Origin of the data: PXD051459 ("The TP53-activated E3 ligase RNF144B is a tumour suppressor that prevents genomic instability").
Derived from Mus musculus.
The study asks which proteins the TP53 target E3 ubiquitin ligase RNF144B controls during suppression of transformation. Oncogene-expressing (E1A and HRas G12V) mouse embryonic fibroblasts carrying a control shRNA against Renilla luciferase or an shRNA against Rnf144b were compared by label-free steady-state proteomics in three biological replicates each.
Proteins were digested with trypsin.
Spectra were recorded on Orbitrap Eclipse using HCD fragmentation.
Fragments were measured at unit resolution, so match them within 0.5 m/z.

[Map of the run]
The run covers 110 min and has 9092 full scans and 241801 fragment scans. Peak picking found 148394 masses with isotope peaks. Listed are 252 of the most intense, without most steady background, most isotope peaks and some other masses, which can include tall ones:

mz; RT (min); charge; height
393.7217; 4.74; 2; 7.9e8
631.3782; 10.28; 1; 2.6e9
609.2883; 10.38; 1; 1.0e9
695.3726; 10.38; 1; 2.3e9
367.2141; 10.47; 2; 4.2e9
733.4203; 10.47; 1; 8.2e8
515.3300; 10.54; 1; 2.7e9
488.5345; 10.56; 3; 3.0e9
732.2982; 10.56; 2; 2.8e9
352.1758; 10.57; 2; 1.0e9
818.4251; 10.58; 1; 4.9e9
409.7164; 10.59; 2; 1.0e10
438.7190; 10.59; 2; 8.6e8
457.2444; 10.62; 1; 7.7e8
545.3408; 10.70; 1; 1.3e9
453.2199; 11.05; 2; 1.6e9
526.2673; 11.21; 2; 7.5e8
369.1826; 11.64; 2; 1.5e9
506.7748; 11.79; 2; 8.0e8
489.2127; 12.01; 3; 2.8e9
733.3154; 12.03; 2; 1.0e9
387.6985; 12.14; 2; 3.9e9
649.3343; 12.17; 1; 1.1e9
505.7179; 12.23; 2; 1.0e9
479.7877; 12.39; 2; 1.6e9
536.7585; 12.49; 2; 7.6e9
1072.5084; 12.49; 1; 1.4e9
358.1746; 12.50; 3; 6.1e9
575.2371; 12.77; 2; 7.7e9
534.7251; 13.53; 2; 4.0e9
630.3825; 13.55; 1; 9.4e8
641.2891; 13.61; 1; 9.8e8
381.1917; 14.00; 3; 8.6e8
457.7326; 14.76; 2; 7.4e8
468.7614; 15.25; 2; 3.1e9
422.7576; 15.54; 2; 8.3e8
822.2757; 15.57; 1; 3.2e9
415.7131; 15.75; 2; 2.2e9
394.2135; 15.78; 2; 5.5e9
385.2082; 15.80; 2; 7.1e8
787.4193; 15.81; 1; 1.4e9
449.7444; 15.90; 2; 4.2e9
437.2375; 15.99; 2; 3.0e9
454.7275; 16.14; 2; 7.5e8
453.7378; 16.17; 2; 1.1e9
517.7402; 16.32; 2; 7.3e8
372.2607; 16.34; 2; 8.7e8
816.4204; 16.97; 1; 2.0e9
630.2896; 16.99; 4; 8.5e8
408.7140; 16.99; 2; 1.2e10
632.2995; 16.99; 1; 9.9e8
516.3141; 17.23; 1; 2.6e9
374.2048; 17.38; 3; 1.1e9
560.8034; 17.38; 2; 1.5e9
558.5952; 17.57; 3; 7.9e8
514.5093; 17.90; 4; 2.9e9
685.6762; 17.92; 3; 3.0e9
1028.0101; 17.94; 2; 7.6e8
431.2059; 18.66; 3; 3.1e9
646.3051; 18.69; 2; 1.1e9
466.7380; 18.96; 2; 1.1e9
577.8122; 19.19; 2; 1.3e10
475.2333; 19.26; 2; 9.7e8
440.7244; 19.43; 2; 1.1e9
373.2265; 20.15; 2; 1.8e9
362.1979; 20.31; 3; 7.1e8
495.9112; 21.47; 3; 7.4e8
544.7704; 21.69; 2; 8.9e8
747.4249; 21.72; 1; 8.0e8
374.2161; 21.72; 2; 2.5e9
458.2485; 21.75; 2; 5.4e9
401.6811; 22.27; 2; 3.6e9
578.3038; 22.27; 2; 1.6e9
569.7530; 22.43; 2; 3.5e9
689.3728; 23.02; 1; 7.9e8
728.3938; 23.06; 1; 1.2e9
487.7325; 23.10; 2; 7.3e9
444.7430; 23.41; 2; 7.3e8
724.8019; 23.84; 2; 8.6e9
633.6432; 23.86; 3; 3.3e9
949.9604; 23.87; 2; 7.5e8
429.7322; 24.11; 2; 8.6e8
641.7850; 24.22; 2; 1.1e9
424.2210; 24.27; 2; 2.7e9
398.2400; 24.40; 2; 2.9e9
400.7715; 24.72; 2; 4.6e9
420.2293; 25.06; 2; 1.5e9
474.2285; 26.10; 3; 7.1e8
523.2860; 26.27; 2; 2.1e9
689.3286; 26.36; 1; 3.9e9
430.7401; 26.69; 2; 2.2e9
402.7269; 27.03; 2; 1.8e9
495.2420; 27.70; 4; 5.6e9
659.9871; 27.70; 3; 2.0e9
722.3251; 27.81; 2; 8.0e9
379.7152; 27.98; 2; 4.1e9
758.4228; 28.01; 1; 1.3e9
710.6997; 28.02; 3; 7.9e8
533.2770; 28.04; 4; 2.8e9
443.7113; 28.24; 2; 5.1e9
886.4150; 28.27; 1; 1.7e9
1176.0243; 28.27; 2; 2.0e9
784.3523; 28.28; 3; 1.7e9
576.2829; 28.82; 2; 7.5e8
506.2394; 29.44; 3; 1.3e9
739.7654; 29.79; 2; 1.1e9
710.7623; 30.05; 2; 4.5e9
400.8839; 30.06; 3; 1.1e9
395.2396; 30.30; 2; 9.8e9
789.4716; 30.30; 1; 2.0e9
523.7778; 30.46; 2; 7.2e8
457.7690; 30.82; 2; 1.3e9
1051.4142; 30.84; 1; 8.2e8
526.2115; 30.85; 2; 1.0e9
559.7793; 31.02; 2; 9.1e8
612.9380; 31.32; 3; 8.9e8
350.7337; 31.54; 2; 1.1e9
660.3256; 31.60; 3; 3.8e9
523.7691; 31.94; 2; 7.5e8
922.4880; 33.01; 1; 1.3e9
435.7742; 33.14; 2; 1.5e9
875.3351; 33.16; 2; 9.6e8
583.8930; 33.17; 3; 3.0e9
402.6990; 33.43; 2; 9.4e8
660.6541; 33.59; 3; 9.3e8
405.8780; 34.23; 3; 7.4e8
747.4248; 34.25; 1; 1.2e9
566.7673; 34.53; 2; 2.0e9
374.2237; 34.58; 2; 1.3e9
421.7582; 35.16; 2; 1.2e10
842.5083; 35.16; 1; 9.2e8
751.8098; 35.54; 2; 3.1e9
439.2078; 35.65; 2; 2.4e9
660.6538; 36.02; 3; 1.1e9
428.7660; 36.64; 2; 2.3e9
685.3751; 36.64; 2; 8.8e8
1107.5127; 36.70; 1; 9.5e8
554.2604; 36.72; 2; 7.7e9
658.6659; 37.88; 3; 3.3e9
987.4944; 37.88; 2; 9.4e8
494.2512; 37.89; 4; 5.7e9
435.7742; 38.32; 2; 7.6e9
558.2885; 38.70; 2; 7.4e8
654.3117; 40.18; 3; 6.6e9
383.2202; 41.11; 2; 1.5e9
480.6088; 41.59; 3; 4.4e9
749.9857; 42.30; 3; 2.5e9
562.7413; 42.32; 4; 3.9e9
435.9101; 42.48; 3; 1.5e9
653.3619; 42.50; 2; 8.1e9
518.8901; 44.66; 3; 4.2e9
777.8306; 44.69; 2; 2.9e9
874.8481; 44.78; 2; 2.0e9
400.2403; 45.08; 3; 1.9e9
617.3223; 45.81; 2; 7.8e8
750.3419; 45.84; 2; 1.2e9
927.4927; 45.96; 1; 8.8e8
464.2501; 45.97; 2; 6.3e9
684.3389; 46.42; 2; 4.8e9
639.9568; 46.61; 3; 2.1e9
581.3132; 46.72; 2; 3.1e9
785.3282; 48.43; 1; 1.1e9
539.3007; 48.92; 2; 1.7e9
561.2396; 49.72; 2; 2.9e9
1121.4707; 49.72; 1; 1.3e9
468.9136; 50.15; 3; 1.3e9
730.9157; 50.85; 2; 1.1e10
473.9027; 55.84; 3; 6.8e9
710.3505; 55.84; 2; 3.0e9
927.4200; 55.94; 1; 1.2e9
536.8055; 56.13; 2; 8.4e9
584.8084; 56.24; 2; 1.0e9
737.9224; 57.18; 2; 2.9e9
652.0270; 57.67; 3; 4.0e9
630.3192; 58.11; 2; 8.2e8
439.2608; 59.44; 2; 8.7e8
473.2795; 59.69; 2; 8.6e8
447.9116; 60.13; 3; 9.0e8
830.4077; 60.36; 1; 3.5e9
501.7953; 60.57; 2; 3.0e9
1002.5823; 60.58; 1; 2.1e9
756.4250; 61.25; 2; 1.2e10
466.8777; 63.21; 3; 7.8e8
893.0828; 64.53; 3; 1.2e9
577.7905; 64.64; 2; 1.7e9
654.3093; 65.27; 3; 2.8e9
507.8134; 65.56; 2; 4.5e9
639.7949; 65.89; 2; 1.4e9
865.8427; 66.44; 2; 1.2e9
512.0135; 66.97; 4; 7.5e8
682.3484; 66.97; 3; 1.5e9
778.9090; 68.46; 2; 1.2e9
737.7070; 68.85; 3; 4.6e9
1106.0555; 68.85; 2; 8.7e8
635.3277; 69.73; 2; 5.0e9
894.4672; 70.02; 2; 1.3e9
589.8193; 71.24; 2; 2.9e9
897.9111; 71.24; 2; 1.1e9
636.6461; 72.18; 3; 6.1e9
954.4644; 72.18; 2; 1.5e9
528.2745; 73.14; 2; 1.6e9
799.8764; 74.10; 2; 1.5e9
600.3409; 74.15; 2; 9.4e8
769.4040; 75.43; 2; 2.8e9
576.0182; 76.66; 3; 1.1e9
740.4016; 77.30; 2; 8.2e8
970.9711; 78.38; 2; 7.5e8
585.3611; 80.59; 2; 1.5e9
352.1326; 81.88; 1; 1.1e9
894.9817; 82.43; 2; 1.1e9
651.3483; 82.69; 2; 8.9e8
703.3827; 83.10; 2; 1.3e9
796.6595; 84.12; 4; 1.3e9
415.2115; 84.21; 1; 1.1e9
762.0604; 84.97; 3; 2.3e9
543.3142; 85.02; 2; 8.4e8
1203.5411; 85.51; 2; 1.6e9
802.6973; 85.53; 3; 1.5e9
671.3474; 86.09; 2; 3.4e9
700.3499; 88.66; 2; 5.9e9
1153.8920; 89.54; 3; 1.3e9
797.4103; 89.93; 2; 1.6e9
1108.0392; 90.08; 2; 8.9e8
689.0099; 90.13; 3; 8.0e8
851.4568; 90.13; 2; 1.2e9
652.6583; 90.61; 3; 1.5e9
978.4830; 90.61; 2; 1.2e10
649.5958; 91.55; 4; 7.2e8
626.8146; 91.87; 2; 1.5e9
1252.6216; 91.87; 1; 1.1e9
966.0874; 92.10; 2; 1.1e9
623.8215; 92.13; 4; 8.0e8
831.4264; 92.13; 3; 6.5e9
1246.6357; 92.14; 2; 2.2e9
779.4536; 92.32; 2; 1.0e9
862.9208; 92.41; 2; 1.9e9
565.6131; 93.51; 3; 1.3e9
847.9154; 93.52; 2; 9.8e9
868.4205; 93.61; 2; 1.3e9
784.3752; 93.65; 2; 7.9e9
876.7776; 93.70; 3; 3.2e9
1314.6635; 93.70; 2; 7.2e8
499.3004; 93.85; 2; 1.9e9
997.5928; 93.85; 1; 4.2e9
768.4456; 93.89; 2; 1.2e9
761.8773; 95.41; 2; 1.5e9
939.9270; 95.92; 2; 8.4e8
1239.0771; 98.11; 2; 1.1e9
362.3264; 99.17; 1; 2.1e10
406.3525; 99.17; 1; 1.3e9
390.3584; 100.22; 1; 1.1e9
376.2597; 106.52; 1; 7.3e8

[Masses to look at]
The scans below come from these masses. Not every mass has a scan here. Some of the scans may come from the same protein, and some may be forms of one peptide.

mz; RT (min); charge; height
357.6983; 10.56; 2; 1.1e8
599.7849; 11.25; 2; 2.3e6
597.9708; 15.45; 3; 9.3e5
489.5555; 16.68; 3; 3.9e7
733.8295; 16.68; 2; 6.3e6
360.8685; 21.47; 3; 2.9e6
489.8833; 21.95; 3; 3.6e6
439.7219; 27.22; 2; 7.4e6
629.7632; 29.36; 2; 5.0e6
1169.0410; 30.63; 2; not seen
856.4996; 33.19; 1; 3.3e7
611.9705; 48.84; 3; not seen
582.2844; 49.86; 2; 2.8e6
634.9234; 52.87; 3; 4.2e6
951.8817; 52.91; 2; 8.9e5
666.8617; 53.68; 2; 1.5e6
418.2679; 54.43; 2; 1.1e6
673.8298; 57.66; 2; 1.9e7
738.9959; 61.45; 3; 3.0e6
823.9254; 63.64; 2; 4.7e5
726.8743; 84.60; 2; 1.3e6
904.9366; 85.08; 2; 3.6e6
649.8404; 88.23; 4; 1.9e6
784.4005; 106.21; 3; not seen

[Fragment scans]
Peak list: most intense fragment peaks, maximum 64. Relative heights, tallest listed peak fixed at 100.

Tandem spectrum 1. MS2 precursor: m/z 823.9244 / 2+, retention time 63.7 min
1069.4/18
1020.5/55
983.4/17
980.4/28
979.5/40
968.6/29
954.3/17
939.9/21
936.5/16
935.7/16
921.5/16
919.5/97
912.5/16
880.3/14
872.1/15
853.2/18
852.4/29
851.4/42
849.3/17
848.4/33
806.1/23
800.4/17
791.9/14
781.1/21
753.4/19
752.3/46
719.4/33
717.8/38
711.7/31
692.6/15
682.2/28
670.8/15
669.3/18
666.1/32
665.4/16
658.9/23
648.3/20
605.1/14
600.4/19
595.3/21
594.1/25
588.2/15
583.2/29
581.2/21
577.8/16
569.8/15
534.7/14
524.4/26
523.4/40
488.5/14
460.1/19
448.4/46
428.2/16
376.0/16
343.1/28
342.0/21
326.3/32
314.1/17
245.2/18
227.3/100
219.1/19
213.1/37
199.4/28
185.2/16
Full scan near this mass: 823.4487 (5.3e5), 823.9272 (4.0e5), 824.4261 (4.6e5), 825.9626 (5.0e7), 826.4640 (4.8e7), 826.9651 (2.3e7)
Suggested sequence: LLVEDGTAEATVIC[+57.0215]R - very high
Protein: CST complex subunit CTC1 (Ctc1, Q5SUQ9)
Fragment annotation: 448.4 (y3 +IC[+57.0215]R), 648.3 (y5 +TV), 719.4 (y6 +A), 848.4 (y7 +E), 919.5 (y8 +A), 1020.5 (y9 +T), 227.3 (b2 +LL), 326.3 (b3 +V), 849.3 (y7 isotope)

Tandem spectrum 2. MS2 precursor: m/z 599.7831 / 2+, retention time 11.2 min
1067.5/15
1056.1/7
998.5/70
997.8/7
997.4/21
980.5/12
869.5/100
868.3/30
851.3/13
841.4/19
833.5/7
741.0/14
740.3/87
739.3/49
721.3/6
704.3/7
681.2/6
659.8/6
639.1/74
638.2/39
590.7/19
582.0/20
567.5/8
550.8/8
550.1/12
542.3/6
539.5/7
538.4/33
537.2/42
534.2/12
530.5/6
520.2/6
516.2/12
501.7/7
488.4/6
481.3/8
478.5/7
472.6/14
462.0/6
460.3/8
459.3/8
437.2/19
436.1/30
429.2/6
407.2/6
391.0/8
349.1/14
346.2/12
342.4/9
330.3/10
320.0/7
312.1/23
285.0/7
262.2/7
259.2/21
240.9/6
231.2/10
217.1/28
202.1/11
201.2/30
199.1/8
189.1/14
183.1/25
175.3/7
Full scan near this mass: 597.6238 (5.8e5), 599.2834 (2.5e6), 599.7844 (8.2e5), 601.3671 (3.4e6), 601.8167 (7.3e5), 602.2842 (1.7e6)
Suggested sequence: SLEEGTFSGSGK - high
Protein: Leucine-rich repeat-containing protein 38 (Lrrc38, A2VDH3)
Fragment annotation: 342.4 (y7^2+), 740.3 (y8 +G), 869.5 (y9 +E), 998.5 (y10 +E), 201.2 (b2 +SL), 459.3 (b4 +EE), 516.2 (b5 +G), 851.3 (b8 +TFS), 980.5 (y10-H2O), 183.1 (b2-H2O), 833.5 (b8-H2O), 330.3 (b3 or y4-H2O), 590.7 (parent-H2O^2+)

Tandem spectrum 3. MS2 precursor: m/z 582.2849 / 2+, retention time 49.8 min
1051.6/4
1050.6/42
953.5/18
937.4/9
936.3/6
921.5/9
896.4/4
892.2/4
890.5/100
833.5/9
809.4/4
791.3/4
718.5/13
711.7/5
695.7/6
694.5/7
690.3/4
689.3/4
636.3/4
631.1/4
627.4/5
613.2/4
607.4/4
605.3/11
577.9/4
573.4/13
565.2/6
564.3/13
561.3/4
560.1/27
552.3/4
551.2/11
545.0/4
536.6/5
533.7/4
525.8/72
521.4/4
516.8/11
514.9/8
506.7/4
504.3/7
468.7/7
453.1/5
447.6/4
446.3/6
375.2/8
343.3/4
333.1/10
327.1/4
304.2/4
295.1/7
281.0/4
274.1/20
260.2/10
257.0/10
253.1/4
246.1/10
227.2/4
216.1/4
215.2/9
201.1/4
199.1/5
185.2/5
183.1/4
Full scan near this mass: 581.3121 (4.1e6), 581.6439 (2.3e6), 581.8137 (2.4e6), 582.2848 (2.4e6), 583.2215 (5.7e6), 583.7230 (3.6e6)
Suggested sequence: LC[+57.0215]GDLTEDLK - very high
Protein: Kinesin-like protein KIF11 (Kif11, Q6P9P6)
Fragment annotation: 260.2 (y2 +LK), 375.2 (y3 +D), 504.3 (y4 +E), 605.3 (y5 +T), 718.5 (y6 +L), 833.5 (y7 +D), 890.5 (y8 +G), 1050.6 (y9 +C[+57.0215]), 525.8 (y9^2+), 274.1 (b2 +LC[+57.0215]), 446.3 (b4 +GD), 516.8 (y9-H2O^2+), 246.1 (a2), 573.4 (parent-H2O^2+), 1051.6 (y9 isotope)

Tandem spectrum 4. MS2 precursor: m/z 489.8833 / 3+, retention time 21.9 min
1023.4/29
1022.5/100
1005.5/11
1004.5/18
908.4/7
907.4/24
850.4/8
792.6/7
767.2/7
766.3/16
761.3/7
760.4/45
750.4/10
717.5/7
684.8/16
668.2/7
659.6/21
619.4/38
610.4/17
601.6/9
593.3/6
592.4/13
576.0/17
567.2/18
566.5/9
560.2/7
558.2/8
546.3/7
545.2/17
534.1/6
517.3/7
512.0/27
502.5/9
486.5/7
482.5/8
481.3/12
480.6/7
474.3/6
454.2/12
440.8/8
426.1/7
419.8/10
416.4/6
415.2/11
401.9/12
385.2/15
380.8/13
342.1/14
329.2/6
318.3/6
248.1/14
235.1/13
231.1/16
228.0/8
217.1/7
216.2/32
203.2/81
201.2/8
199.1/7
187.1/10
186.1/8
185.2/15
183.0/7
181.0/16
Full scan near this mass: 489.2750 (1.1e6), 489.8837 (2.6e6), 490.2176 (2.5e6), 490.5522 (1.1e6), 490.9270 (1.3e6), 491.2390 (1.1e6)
Suggested sequence: VMSQN[+0.9840]FTNC[+57.0215]HTK - high
Protein: Ras GTPase-activating protein-binding protein 1 (G3bp1, P97855)
Fragment annotation: 248.1 (y2 +TK), 385.2 (y3 +H), 545.2 (y4 +C[+57.0215]), 760.4 (y6 +TN), 380.8 (y6^2+), 907.4 (y7 +F), 454.2 (y7^2+), 1022.5 (y8 +N[+0.9840]), 512.0 (y8^2+), 576.0 (y9^2+ +Q), 619.4 (y10^2+ +S), 684.8 (y11^2+ +M), 231.1 (b2 +VM), 318.3 (b3 +S), 1004.5 (y8-H2O), 203.2 (a2), 546.3 (y4 isotope), 761.3 (y6 isotope), 908.4 (y7 isotope), 1005.5 (y8-H2O isotope), 1023.4 (y8 isotope)

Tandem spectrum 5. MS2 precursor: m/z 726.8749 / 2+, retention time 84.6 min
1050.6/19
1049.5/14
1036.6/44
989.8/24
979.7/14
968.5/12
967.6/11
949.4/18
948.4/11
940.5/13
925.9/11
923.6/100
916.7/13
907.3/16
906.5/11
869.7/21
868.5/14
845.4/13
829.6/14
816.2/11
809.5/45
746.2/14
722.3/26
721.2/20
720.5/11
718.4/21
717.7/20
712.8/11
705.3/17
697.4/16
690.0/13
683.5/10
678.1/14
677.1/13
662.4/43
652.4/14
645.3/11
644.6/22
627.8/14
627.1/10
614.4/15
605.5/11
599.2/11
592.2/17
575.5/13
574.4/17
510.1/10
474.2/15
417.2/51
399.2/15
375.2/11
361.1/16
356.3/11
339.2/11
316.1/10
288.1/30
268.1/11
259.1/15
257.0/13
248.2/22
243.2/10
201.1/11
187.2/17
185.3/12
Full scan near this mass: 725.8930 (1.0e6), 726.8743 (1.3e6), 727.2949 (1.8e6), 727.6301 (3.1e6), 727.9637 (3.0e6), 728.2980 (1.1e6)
Suggested sequence: TGEEINFGMLITK - very high
Protein: Double-strand break repair protein MRE11 (Mre11, Q61216)
Fragment annotation: 248.2 (y2 +TK), 361.1 (y3 +I), 474.2 (y4 +L), 605.5 (y5 +M), 662.4 (y6 +G), 809.5 (y7 +F), 923.6 (y8 +N), 1036.6 (y9 +I), 288.1 (b3 +TGE), 417.2 (b4 +E), 645.3 (y6-NH3), 906.5 (y8-NH3), 399.2 (b4-H2O)

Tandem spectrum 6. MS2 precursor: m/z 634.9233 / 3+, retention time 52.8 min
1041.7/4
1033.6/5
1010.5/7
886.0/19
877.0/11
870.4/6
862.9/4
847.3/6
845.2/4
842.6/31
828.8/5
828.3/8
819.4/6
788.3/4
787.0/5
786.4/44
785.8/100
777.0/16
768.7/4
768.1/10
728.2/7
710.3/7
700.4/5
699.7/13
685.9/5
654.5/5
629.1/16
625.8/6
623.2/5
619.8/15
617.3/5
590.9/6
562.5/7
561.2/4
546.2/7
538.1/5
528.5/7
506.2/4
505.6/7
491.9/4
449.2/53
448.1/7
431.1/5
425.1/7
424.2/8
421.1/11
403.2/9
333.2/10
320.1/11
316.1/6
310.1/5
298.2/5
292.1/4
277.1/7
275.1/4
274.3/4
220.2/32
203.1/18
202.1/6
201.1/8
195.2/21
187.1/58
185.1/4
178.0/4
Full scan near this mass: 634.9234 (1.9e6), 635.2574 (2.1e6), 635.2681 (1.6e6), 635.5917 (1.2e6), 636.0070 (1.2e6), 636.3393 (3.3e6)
Suggested sequence: GHDDLGDHYLDC[+57.0215]GDLSN - very high
Protein: COP9 signalosome complex subunit 1 (Gps1, Q99LD4)
Fragment annotation: 220.2 (y2 +SN), 333.2 (y3 +L), 448.1 (y4 +D), 195.2 (b2 +GH), 310.1 (b3 +D), 538.1 (b5 +DL), 710.3 (b7 +GD), 847.3 (b8 +H), 424.2 (b8^2+), 1010.5 (b9 +Y), 562.5 (b10^2+ +L), 619.8 (b11^2+ +D), 699.7 (b12^2+ +C[+57.0215]), 785.8 (b14^2+ +GD), 842.6 (b15^2+ +L), 886.0 (b16^2+ +S), 203.1 (y2-NH3), 292.1 (b3-H2O), 777.0 (b14-H2O^2+), 877.0 (b16-H2O^2+), 629.1 (parent-H2O^3+)

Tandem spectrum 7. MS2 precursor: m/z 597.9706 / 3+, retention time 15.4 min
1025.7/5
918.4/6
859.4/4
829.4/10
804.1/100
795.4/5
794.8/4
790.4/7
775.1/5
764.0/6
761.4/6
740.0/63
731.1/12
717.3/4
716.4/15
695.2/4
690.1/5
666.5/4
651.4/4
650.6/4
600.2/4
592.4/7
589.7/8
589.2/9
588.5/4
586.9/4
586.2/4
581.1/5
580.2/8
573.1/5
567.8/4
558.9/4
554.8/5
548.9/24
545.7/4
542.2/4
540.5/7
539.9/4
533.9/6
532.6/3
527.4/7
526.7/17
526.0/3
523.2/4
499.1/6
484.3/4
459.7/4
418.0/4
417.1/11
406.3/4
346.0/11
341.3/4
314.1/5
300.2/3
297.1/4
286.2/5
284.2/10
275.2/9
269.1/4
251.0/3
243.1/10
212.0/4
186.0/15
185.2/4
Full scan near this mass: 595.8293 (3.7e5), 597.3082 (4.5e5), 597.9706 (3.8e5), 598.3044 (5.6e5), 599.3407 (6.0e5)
Suggested sequence: GQGAPAREPVISSEEHK - very high
Protein: Cilia- and flagella-associated protein 298 (Cfap298, Q8BL95)
Fragment annotation: 284.2 (y2 +HK), 542.2 (y4 +EE), 716.4 (y6 +SS), 829.4 (y7 +I), 740.0 (y13^2+), 804.1 (y15^2+ +GA), 186.0 (b2 +GQ), 243.1 (b3 +G), 314.1 (b4 +A), 731.1 (y13-H2O^2+), 297.1 (b4-NH3), 717.3 (y6 isotope)

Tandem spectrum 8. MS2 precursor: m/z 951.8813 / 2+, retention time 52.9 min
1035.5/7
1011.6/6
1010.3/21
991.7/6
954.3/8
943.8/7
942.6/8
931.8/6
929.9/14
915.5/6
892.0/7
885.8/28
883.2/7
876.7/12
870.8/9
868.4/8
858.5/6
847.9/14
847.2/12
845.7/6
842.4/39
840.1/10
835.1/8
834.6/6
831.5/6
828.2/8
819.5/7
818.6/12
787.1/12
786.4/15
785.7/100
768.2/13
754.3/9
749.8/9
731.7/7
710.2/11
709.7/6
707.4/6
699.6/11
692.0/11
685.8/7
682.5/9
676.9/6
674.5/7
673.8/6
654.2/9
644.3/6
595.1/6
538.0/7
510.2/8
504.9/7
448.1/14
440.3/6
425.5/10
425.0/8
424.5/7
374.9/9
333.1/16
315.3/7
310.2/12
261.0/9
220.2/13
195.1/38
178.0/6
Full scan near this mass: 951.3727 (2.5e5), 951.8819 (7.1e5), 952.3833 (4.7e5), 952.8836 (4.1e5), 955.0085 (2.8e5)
The same neutral mass as scan 6, at another charge and at about the same time. Shared peaks include scan 6's b7, b8, b9, b14^2+, b15^2+, y2, y3 and y4.
Suggested sequence: GHDDLGDHYLDC[+57.0215]GDLSN - very high
Protein: COP9 signalosome complex subunit 1 (Gps1, Q99LD4)
Fragment annotation: 220.2 (y2 +SN), 333.1 (y3 +L), 448.1 (y4 +D), 195.1 (b2 +GH), 310.2 (b3 +D), 425.0 (b4 +D), 595.1 (b6 +LG), 710.2 (b7 +D), 847.2 (b8 +H), 1010.3 (b9 +Y), 785.7 (b14^2+), 842.4 (b15^2+ +L), 510.2 (a5)

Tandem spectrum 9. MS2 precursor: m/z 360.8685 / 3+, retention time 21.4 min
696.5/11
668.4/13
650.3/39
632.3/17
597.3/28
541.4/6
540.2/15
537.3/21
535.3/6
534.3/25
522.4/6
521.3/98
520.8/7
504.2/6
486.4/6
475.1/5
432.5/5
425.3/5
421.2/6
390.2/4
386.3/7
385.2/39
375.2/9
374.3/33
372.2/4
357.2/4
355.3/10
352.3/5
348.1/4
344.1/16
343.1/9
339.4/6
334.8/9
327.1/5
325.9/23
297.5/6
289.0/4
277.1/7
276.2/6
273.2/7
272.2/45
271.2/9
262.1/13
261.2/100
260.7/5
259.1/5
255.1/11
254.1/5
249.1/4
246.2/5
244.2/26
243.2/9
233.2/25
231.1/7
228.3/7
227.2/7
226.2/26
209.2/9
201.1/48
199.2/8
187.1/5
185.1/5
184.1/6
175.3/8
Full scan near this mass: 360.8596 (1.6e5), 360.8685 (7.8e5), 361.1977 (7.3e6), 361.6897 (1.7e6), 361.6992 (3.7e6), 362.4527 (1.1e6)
Suggested sequence: GGRPGDGVLPR - very high
Protein: CST complex subunit CTC1 (Ctc1, Q5SUQ9)
Fragment annotation: 272.2 (y2 +PR), 385.2 (y3 +L), 357.2 (y7^2+), 425.3 (b5), 540.2 (b6 +D), 597.3 (b7 +G), 696.5 (b8 +V), 271.2 (b3 or y5^2+), 386.3 (y3 isotope)

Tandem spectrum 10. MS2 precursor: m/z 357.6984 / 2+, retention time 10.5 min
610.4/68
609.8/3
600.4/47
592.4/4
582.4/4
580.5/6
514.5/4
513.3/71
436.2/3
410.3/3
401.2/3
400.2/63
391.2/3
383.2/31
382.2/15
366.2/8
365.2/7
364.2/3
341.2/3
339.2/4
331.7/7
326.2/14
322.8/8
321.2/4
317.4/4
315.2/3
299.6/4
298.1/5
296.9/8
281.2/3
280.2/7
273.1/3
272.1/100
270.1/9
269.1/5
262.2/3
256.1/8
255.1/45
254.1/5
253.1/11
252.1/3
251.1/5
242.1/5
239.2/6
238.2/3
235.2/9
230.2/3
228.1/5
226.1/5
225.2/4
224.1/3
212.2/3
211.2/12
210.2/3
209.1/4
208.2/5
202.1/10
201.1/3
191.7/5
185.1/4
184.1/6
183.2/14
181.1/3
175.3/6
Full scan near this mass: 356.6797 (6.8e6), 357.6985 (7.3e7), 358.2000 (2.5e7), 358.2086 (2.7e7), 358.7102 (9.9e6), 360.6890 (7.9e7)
Suggested sequence: NSALGPR - low; else NSLAGPR - very low
These differ by one swap of neighbours.
Protein: ABC-type oligopeptide transporter ABCB9 (Abcb9, Q9JJ59), if the peptide is right
Fragment annotation, taking the likeliest candidate: 272.1 (y2 +PR), 513.3 (y5 +ALG), 600.4 (y6 +S), 202.1 (b2 +NS), 582.4 (y6-H2O), 255.1 (b3-H2O), 514.5 (y5 isotope)

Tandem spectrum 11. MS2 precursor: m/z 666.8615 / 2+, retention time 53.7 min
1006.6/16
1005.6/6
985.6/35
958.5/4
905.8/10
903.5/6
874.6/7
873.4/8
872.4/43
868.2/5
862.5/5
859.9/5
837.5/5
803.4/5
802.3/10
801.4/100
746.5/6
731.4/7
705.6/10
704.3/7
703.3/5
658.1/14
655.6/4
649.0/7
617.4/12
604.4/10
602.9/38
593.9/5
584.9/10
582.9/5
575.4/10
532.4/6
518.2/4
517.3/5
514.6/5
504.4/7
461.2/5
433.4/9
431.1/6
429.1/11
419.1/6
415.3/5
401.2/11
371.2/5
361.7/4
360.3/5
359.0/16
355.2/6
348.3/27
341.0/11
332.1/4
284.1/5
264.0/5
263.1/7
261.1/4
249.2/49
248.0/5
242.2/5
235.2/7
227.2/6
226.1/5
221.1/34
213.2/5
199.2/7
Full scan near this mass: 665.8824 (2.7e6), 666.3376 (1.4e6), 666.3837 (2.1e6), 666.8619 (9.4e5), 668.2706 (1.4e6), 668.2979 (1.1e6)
Suggested sequence: TFVLAPEGSVANK - very high
Protein: Ras GTPase-activating protein-binding protein 1 (G3bp1, P97855)
Fragment annotation: 261.1 (y2 +NK), 332.1 (y3 +A), 575.4 (y6 +GSV), 704.3 (y7 +E), 801.4 (y8 +P), 401.2 (y8^2+), 872.4 (y9 +A), 985.6 (y10 +L), 249.2 (b2 +TF), 348.3 (b3 +V), 461.2 (b4 +L), 532.4 (b5 +A), 221.1 (a2), 433.4 (a4), 504.4 (a5), 658.1 (parent-H2O^2+), 802.3 (y8 isotope), 873.4 (y9 isotope)

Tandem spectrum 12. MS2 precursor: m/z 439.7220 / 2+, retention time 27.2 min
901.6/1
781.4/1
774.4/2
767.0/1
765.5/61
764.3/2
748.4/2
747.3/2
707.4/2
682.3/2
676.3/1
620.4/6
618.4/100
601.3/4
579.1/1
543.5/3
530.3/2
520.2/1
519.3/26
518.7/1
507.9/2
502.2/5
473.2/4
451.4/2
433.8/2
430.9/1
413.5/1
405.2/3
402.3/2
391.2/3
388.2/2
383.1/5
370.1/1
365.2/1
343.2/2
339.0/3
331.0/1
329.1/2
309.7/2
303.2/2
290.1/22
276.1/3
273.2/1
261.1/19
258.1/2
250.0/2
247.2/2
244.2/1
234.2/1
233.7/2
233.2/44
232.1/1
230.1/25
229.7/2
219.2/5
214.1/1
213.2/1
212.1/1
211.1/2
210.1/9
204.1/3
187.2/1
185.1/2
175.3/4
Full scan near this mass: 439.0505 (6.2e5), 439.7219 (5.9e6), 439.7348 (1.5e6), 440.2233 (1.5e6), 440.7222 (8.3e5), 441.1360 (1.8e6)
Suggested sequence: IFVNDDR - high
Protein: Interleukin enhancer-binding factor 3 (Ilf3, Q9Z1X4)
Fragment annotation: 175.3 (y1 +R), 290.1 (y2 +D), 405.2 (y3 +D), 519.3 (y4 +N), 618.4 (y5 +V), 765.5 (y6 +F), 261.1 (b2 +IF), 388.2 (y3-NH3), 502.2 (y4-NH3), 601.3 (y5-NH3), 748.4 (y6-NH3), 233.2 (a2), 520.2 (y4 isotope)

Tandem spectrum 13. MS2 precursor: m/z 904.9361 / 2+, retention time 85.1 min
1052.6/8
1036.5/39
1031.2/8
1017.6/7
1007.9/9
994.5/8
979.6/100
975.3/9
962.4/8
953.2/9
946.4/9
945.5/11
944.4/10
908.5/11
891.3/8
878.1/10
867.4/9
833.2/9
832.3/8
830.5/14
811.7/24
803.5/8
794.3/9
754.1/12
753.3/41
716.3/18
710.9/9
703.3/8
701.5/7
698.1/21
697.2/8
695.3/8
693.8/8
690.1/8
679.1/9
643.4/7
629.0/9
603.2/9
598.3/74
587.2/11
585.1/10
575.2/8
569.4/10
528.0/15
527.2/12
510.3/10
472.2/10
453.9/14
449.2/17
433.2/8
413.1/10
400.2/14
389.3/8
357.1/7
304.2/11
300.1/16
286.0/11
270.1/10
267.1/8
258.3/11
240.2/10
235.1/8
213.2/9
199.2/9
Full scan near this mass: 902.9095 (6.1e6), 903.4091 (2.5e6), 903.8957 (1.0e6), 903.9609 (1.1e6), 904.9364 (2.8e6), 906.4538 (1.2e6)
Suggested sequence: SDTPAMLNPANVPTHLM - very high
Protein: Constitutive coactivator of PPAR-gamma-like protein 1 (FAM120A, Q6A0A9)
Fragment annotation: 400.2 (y3 +HLM), 598.3 (y5 +PT), 697.2 (y6 +V), 979.6 (y9 +PAN), 753.3 (y14^2+), 304.2 (b3 +SDT), 472.2 (b5 +PA), 603.2 (b6 +M), 716.3 (b7 +L), 830.5 (b8 +N), 286.0 (b3-H2O), 585.1 (b6-H2O), 575.2 (a6)

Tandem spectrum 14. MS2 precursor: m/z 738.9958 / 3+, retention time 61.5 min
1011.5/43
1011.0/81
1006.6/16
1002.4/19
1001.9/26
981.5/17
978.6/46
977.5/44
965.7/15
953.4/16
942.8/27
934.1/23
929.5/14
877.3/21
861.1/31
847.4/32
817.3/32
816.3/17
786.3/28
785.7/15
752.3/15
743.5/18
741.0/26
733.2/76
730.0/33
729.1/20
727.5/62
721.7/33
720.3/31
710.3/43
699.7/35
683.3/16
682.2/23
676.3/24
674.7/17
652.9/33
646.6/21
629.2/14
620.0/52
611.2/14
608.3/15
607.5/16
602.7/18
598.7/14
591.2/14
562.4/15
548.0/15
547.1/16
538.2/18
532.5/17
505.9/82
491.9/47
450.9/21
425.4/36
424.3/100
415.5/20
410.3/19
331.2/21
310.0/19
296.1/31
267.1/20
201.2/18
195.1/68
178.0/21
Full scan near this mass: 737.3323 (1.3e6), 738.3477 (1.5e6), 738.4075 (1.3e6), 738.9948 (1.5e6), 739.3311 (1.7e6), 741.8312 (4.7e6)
Relative to scan 6, the neutral mass is about 312.22 Da heavier. Shared peaks include that scan's b3, b5, b7, b8, b8^2+, b10^2+, b11^2+ and b12^2+. Moved by the same mass: that scan's y2 to 532.5 (y5 here).
Suggested sequence: GHDDLGDHYLDC[+57.0215]GDLSNALK - very high
Protein: COP9 signalosome complex subunit 1 (Gps1, Q99LD4)
Fragment annotation: 331.2 (y3 +ALK), 532.5 (y5 +SN), 817.3 (y8 +GDL), 977.5 (y9 +C[+57.0215]), 547.1 (y10^2+ +D), 953.4 (y17^2+), 1011.0 (y18^2+ +D), 720.3 (y19^3+ +H), 195.1 (b2 +GH), 310.0 (b3 +D), 538.2 (b5 +DL), 710.3 (b7 +GD), 847.4 (b8 +H), 424.3 (b8^2+), 505.9 (b9^2+ +Y), 562.4 (b10^2+ +L), 620.0 (b11^2+ +D), 699.7 (b12^2+ +C[+57.0215]), 591.2 (b16^3+), 942.8 (b17^2+ +N), 629.2 (b17^3+), 978.6 (b18^2+ +A), 652.9 (b18^3+), 743.5 (y7-NH3), 934.1 (b17-H2O^2+), 733.2 (parent-H2O^3+)

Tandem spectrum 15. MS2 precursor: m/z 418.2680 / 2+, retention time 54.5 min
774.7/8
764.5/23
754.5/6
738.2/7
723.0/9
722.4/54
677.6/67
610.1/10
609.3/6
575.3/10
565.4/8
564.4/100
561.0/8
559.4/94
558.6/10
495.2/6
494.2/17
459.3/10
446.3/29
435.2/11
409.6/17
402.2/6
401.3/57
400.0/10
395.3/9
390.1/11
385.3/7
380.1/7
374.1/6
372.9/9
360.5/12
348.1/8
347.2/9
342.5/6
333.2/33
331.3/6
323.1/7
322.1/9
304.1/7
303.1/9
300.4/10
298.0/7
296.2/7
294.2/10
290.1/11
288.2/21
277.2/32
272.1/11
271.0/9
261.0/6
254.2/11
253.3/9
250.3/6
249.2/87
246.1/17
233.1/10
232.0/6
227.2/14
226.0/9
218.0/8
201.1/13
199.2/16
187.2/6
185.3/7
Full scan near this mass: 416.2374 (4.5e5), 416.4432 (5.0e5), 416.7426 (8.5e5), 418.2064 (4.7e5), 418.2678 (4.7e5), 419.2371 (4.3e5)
Suggested sequence: LIYLVSK - low
Protein: Igk protein (Igk, Q58EU8), if the peptide is right
Fragment annotation: 333.2 (y3 +VSK), 446.3 (y4 +L), 609.3 (y5 +Y), 722.4 (y6 +I), 227.2 (b2 +LI), 390.1 (b3 +Y), 199.2 (a2)

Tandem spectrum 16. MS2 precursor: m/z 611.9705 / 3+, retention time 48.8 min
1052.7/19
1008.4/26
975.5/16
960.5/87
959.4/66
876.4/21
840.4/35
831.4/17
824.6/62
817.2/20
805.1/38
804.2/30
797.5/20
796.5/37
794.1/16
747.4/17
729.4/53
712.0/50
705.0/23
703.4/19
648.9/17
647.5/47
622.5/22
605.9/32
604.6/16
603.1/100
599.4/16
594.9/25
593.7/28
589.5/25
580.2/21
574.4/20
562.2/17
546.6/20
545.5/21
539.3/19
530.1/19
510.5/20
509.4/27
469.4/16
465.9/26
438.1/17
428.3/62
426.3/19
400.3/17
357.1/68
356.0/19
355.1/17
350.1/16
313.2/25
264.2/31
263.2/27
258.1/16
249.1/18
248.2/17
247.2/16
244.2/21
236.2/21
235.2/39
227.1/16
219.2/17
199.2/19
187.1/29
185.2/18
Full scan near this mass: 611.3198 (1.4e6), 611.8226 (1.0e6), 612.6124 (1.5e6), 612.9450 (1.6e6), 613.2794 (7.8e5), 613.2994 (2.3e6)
Suggested sequence: GPASVEGALDLSDGHPPSK - very high
Protein: Centrosomal protein 43 (Cep43, Q66JX5)
Fragment annotation: 428.3 (y4), 622.5 (y6 +GH), 824.6 (y8 +SD), 469.4 (y9^2+ +L), 1052.7 (y10 +D), 647.5 (y13^2+ +GAL), 712.0 (y14^2+ +E), 805.1 (y16^2+ +SV), 840.4 (y17^2+ +A)

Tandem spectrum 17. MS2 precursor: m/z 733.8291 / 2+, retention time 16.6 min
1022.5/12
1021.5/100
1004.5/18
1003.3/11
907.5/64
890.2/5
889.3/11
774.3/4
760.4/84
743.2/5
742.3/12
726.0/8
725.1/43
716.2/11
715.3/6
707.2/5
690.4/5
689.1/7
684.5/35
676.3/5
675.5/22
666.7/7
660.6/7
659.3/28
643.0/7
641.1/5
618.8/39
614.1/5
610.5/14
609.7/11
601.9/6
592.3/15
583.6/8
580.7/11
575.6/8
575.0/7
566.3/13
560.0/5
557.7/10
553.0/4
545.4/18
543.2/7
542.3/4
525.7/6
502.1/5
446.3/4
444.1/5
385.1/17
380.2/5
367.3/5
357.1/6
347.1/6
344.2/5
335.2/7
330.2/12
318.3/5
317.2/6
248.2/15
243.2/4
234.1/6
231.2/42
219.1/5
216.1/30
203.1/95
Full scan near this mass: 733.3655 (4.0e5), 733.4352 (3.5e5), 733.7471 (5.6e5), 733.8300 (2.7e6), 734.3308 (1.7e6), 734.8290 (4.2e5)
Compared with scan 4, the neutral mass is about 0.98 Da lighter. Recurring here: scan 4's b2, y2, y3, y4, y6, y7 and y11^2+.
Suggested sequence: VMSQNFTNC[+57.0215]HTK - very high
Protein: Ras GTPase-activating protein-binding protein 1 (G3bp1, P97855)
Fragment annotation: 248.2 (y2 +TK), 385.1 (y3 +H), 545.4 (y4 +C[+57.0215]), 659.3 (y5 +N), 760.4 (y6 +T), 907.5 (y7 +F), 1021.5 (y8 +N), 618.8 (y10^2+ +SQ), 684.5 (y11^2+ +M), 231.2 (b2 +VM), 446.3 (b4 +SQ), 367.3 (y3-H2O), 1004.5 (y8-NH3), 566.3 (y9-H2O^2+), 675.5 (y11-H2O^2+), 542.3 (b5-H2O), 203.1 (a2), 725.1 (parent-H2O^2+), 1022.5 (y8 isotope)

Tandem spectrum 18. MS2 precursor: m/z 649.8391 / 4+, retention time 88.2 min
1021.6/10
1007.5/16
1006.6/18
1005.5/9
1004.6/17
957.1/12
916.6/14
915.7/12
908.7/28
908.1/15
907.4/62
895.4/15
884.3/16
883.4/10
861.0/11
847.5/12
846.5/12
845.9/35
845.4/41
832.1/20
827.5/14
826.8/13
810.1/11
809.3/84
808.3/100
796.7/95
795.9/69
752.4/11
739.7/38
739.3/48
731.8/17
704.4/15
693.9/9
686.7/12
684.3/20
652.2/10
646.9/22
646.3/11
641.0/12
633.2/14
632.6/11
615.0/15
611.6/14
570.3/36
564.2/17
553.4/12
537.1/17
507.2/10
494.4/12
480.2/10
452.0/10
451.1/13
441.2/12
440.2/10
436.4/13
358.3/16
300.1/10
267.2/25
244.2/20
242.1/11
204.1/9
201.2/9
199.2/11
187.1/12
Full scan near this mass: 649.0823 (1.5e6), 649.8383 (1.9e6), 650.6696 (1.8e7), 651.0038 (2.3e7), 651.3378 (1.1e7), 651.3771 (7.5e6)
Suggested sequence: RFFIEDVVLANHPNLFNPDNPK - very high
Protein: Double-strand break repair protein MRE11 (Mre11, Q61216)
Fragment annotation: 244.2 (y2 +PK), 358.3 (y3 +N), 570.3 (y5 +PD), 684.3 (y6 +N), 646.9 (y11^2+), 739.3 (y13^2+ +AN), 795.9 (y14^2+ +L), 845.4 (y15^2+ +V), 451.1 (b3 +RFF), 808.3 (b6 +IED), 907.4 (b7 +V), 1006.6 (b8 +V), 883.4 (b15^2+), 957.1 (b16^2+ +F), 564.2 (b4 or y15^3+)

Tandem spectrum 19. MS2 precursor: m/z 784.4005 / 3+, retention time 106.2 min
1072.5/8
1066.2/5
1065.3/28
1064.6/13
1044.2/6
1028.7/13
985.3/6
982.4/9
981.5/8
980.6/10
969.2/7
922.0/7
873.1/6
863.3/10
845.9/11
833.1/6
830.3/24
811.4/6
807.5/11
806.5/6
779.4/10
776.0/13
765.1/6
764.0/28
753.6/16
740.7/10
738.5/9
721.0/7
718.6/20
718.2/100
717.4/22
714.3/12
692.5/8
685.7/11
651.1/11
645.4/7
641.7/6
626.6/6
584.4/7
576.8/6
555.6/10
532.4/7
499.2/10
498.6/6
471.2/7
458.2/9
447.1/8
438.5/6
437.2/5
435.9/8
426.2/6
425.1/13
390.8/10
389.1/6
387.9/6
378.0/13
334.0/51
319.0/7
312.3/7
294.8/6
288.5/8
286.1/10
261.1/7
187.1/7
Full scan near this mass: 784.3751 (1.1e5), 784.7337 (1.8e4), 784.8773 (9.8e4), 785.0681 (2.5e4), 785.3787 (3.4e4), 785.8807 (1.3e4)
Suggested sequence: unknown

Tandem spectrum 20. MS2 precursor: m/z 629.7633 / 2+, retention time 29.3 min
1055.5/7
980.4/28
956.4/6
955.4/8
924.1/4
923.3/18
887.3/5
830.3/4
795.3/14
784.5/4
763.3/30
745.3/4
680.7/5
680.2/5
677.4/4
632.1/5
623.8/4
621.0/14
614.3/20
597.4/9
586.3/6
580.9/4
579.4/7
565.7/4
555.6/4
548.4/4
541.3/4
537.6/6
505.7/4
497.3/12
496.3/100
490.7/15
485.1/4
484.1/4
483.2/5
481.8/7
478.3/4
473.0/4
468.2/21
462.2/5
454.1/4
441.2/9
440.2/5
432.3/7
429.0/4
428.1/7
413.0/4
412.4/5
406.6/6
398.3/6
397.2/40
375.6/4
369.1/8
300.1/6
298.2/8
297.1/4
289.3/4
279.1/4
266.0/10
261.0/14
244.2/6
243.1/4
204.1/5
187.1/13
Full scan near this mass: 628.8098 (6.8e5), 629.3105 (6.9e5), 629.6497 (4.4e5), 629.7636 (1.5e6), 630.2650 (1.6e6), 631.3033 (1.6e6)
Suggested sequence: AGHMVPSDQGEM - very high
Protein: Retinoid-inducible serine carboxypeptidase (Scpep1, Q920A5)
Fragment annotation: 279.1 (y2 +EM), 763.3 (y7), 565.7 (y10^2+ +HMV), 266.0 (b3 +AGH), 397.2 (b4 +M), 496.3 (b5 +V), 795.3 (b8 +PSD), 923.3 (b9 +Q), 980.4 (b10 +G), 490.7 (b10^2+), 261.0 (y2-H2O), 745.3 (y7-H2O), 478.3 (b5-H2O), 369.1 (a4), 468.2 (a5), 621.0 (parent-H2O^2+), 398.3 (b4 isotope), 497.3 (b5 isotope)

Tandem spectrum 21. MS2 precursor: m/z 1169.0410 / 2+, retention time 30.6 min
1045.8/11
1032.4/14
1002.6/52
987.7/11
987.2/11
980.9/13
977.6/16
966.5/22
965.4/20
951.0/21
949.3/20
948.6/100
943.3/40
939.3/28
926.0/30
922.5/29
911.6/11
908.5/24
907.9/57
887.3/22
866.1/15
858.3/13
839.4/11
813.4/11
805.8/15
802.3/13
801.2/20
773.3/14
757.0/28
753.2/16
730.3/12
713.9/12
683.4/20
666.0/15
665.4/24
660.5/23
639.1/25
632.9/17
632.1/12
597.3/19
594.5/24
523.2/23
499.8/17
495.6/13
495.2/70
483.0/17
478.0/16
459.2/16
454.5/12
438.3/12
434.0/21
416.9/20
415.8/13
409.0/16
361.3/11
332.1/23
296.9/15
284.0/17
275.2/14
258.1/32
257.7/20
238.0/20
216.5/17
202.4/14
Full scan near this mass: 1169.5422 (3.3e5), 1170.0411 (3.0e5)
Suggested sequence: NSSYAHGGLDSN[+0.9840]GKPADAVYGQK - high
Protein: Ras GTPase-activating protein-binding protein 1 (G3bp1, P97855)
Fragment annotation: 275.2 (y2 +QK), 332.1 (y3 +G), 495.2 (y4 +Y), 594.5 (y5 +V), 665.4 (y6 +A), 948.6 (y9 +PAD), 907.9 (y18^2+), 943.3 (y19^2+ +A), 523.2 (b5), 660.5 (b6 +H), 887.3 (b9 +GGL), 1002.6 (b10 +D), 258.1 (y2-NH3)

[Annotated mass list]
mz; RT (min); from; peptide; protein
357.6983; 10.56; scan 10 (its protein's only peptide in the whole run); NSALGPR (only a guess); Abcb9, if the peptide is right (rests on one peptide)
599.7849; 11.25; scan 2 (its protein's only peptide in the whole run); SLEEGTFSGSGK; Lrrc38 (rests on one peptide)
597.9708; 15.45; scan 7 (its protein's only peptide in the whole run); GQGAPAREPVISSEEHK; Cfap298 (rests on one peptide)
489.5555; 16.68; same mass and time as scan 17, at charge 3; VMSQNFTNC[+57.0215]HTK; G3bp1
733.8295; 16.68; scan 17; VMSQNFTNC[+57.0215]HTK; G3bp1
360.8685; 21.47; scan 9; GGRPGDGVLPR; Ctc1
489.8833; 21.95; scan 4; VMSQN[+0.9840]FTNC[+57.0215]HTK; G3bp1
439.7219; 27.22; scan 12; IFVNDDR; Ilf3
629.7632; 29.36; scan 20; AGHMVPSDQGEM; Scpep1
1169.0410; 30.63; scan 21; NSSYAHGGLDSN[+0.9840]GKPADAVYGQK; G3bp1
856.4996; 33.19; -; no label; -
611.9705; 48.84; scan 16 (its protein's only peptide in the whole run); GPASVEGALDLSDGHPPSK; Cep43 (rests on one peptide)
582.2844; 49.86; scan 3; LC[+57.0215]GDLTEDLK; Kif11
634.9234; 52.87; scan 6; GHDDLGDHYLDC[+57.0215]GDLSN; Gps1
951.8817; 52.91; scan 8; GHDDLGDHYLDC[+57.0215]GDLSN; Gps1
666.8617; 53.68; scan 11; TFVLAPEGSVANK; G3bp1
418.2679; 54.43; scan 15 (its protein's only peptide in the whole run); LIYLVSK (only a guess); Igk, if the peptide is right (rests on one peptide)
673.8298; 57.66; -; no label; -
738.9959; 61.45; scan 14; GHDDLGDHYLDC[+57.0215]GDLSNALK; Gps1
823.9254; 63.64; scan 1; LLVEDGTAEATVIC[+57.0215]R; Ctc1
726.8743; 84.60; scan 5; TGEEINFGMLITK; Mre11
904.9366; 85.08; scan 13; SDTPAMLNPANVPTHLM; FAM120A
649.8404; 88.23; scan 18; RFFIEDVVLANHPNLFNPDNPK; Mre11
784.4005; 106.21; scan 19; no label; -

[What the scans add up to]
- Scans 1 and 9: 2 peptides of CST complex subunit CTC1 (Ctc1, Q5SUQ9). These scans cover residues 98-108 and 1070-1084 of its 1212 residues.
- Scans 4, 11, 17 and 21: 3 peptides of Ras GTPase-activating protein-binding protein 1 (G3bp1, P97855). These scans cover residues 37-59, 65-76 and 111-123 of its 465 residues.
- Scans 5 and 18: 2 peptides of Double-strand break repair protein MRE11 (Mre11, Q61216). These scans cover residues 306-327 and 408-420 of its 706 residues.
- Scans 6, 8 and 14: 2 peptides of COP9 signalosome complex subunit 1 (Gps1, Q99LD4). These scans cover residues 144-163 of its 471 residues.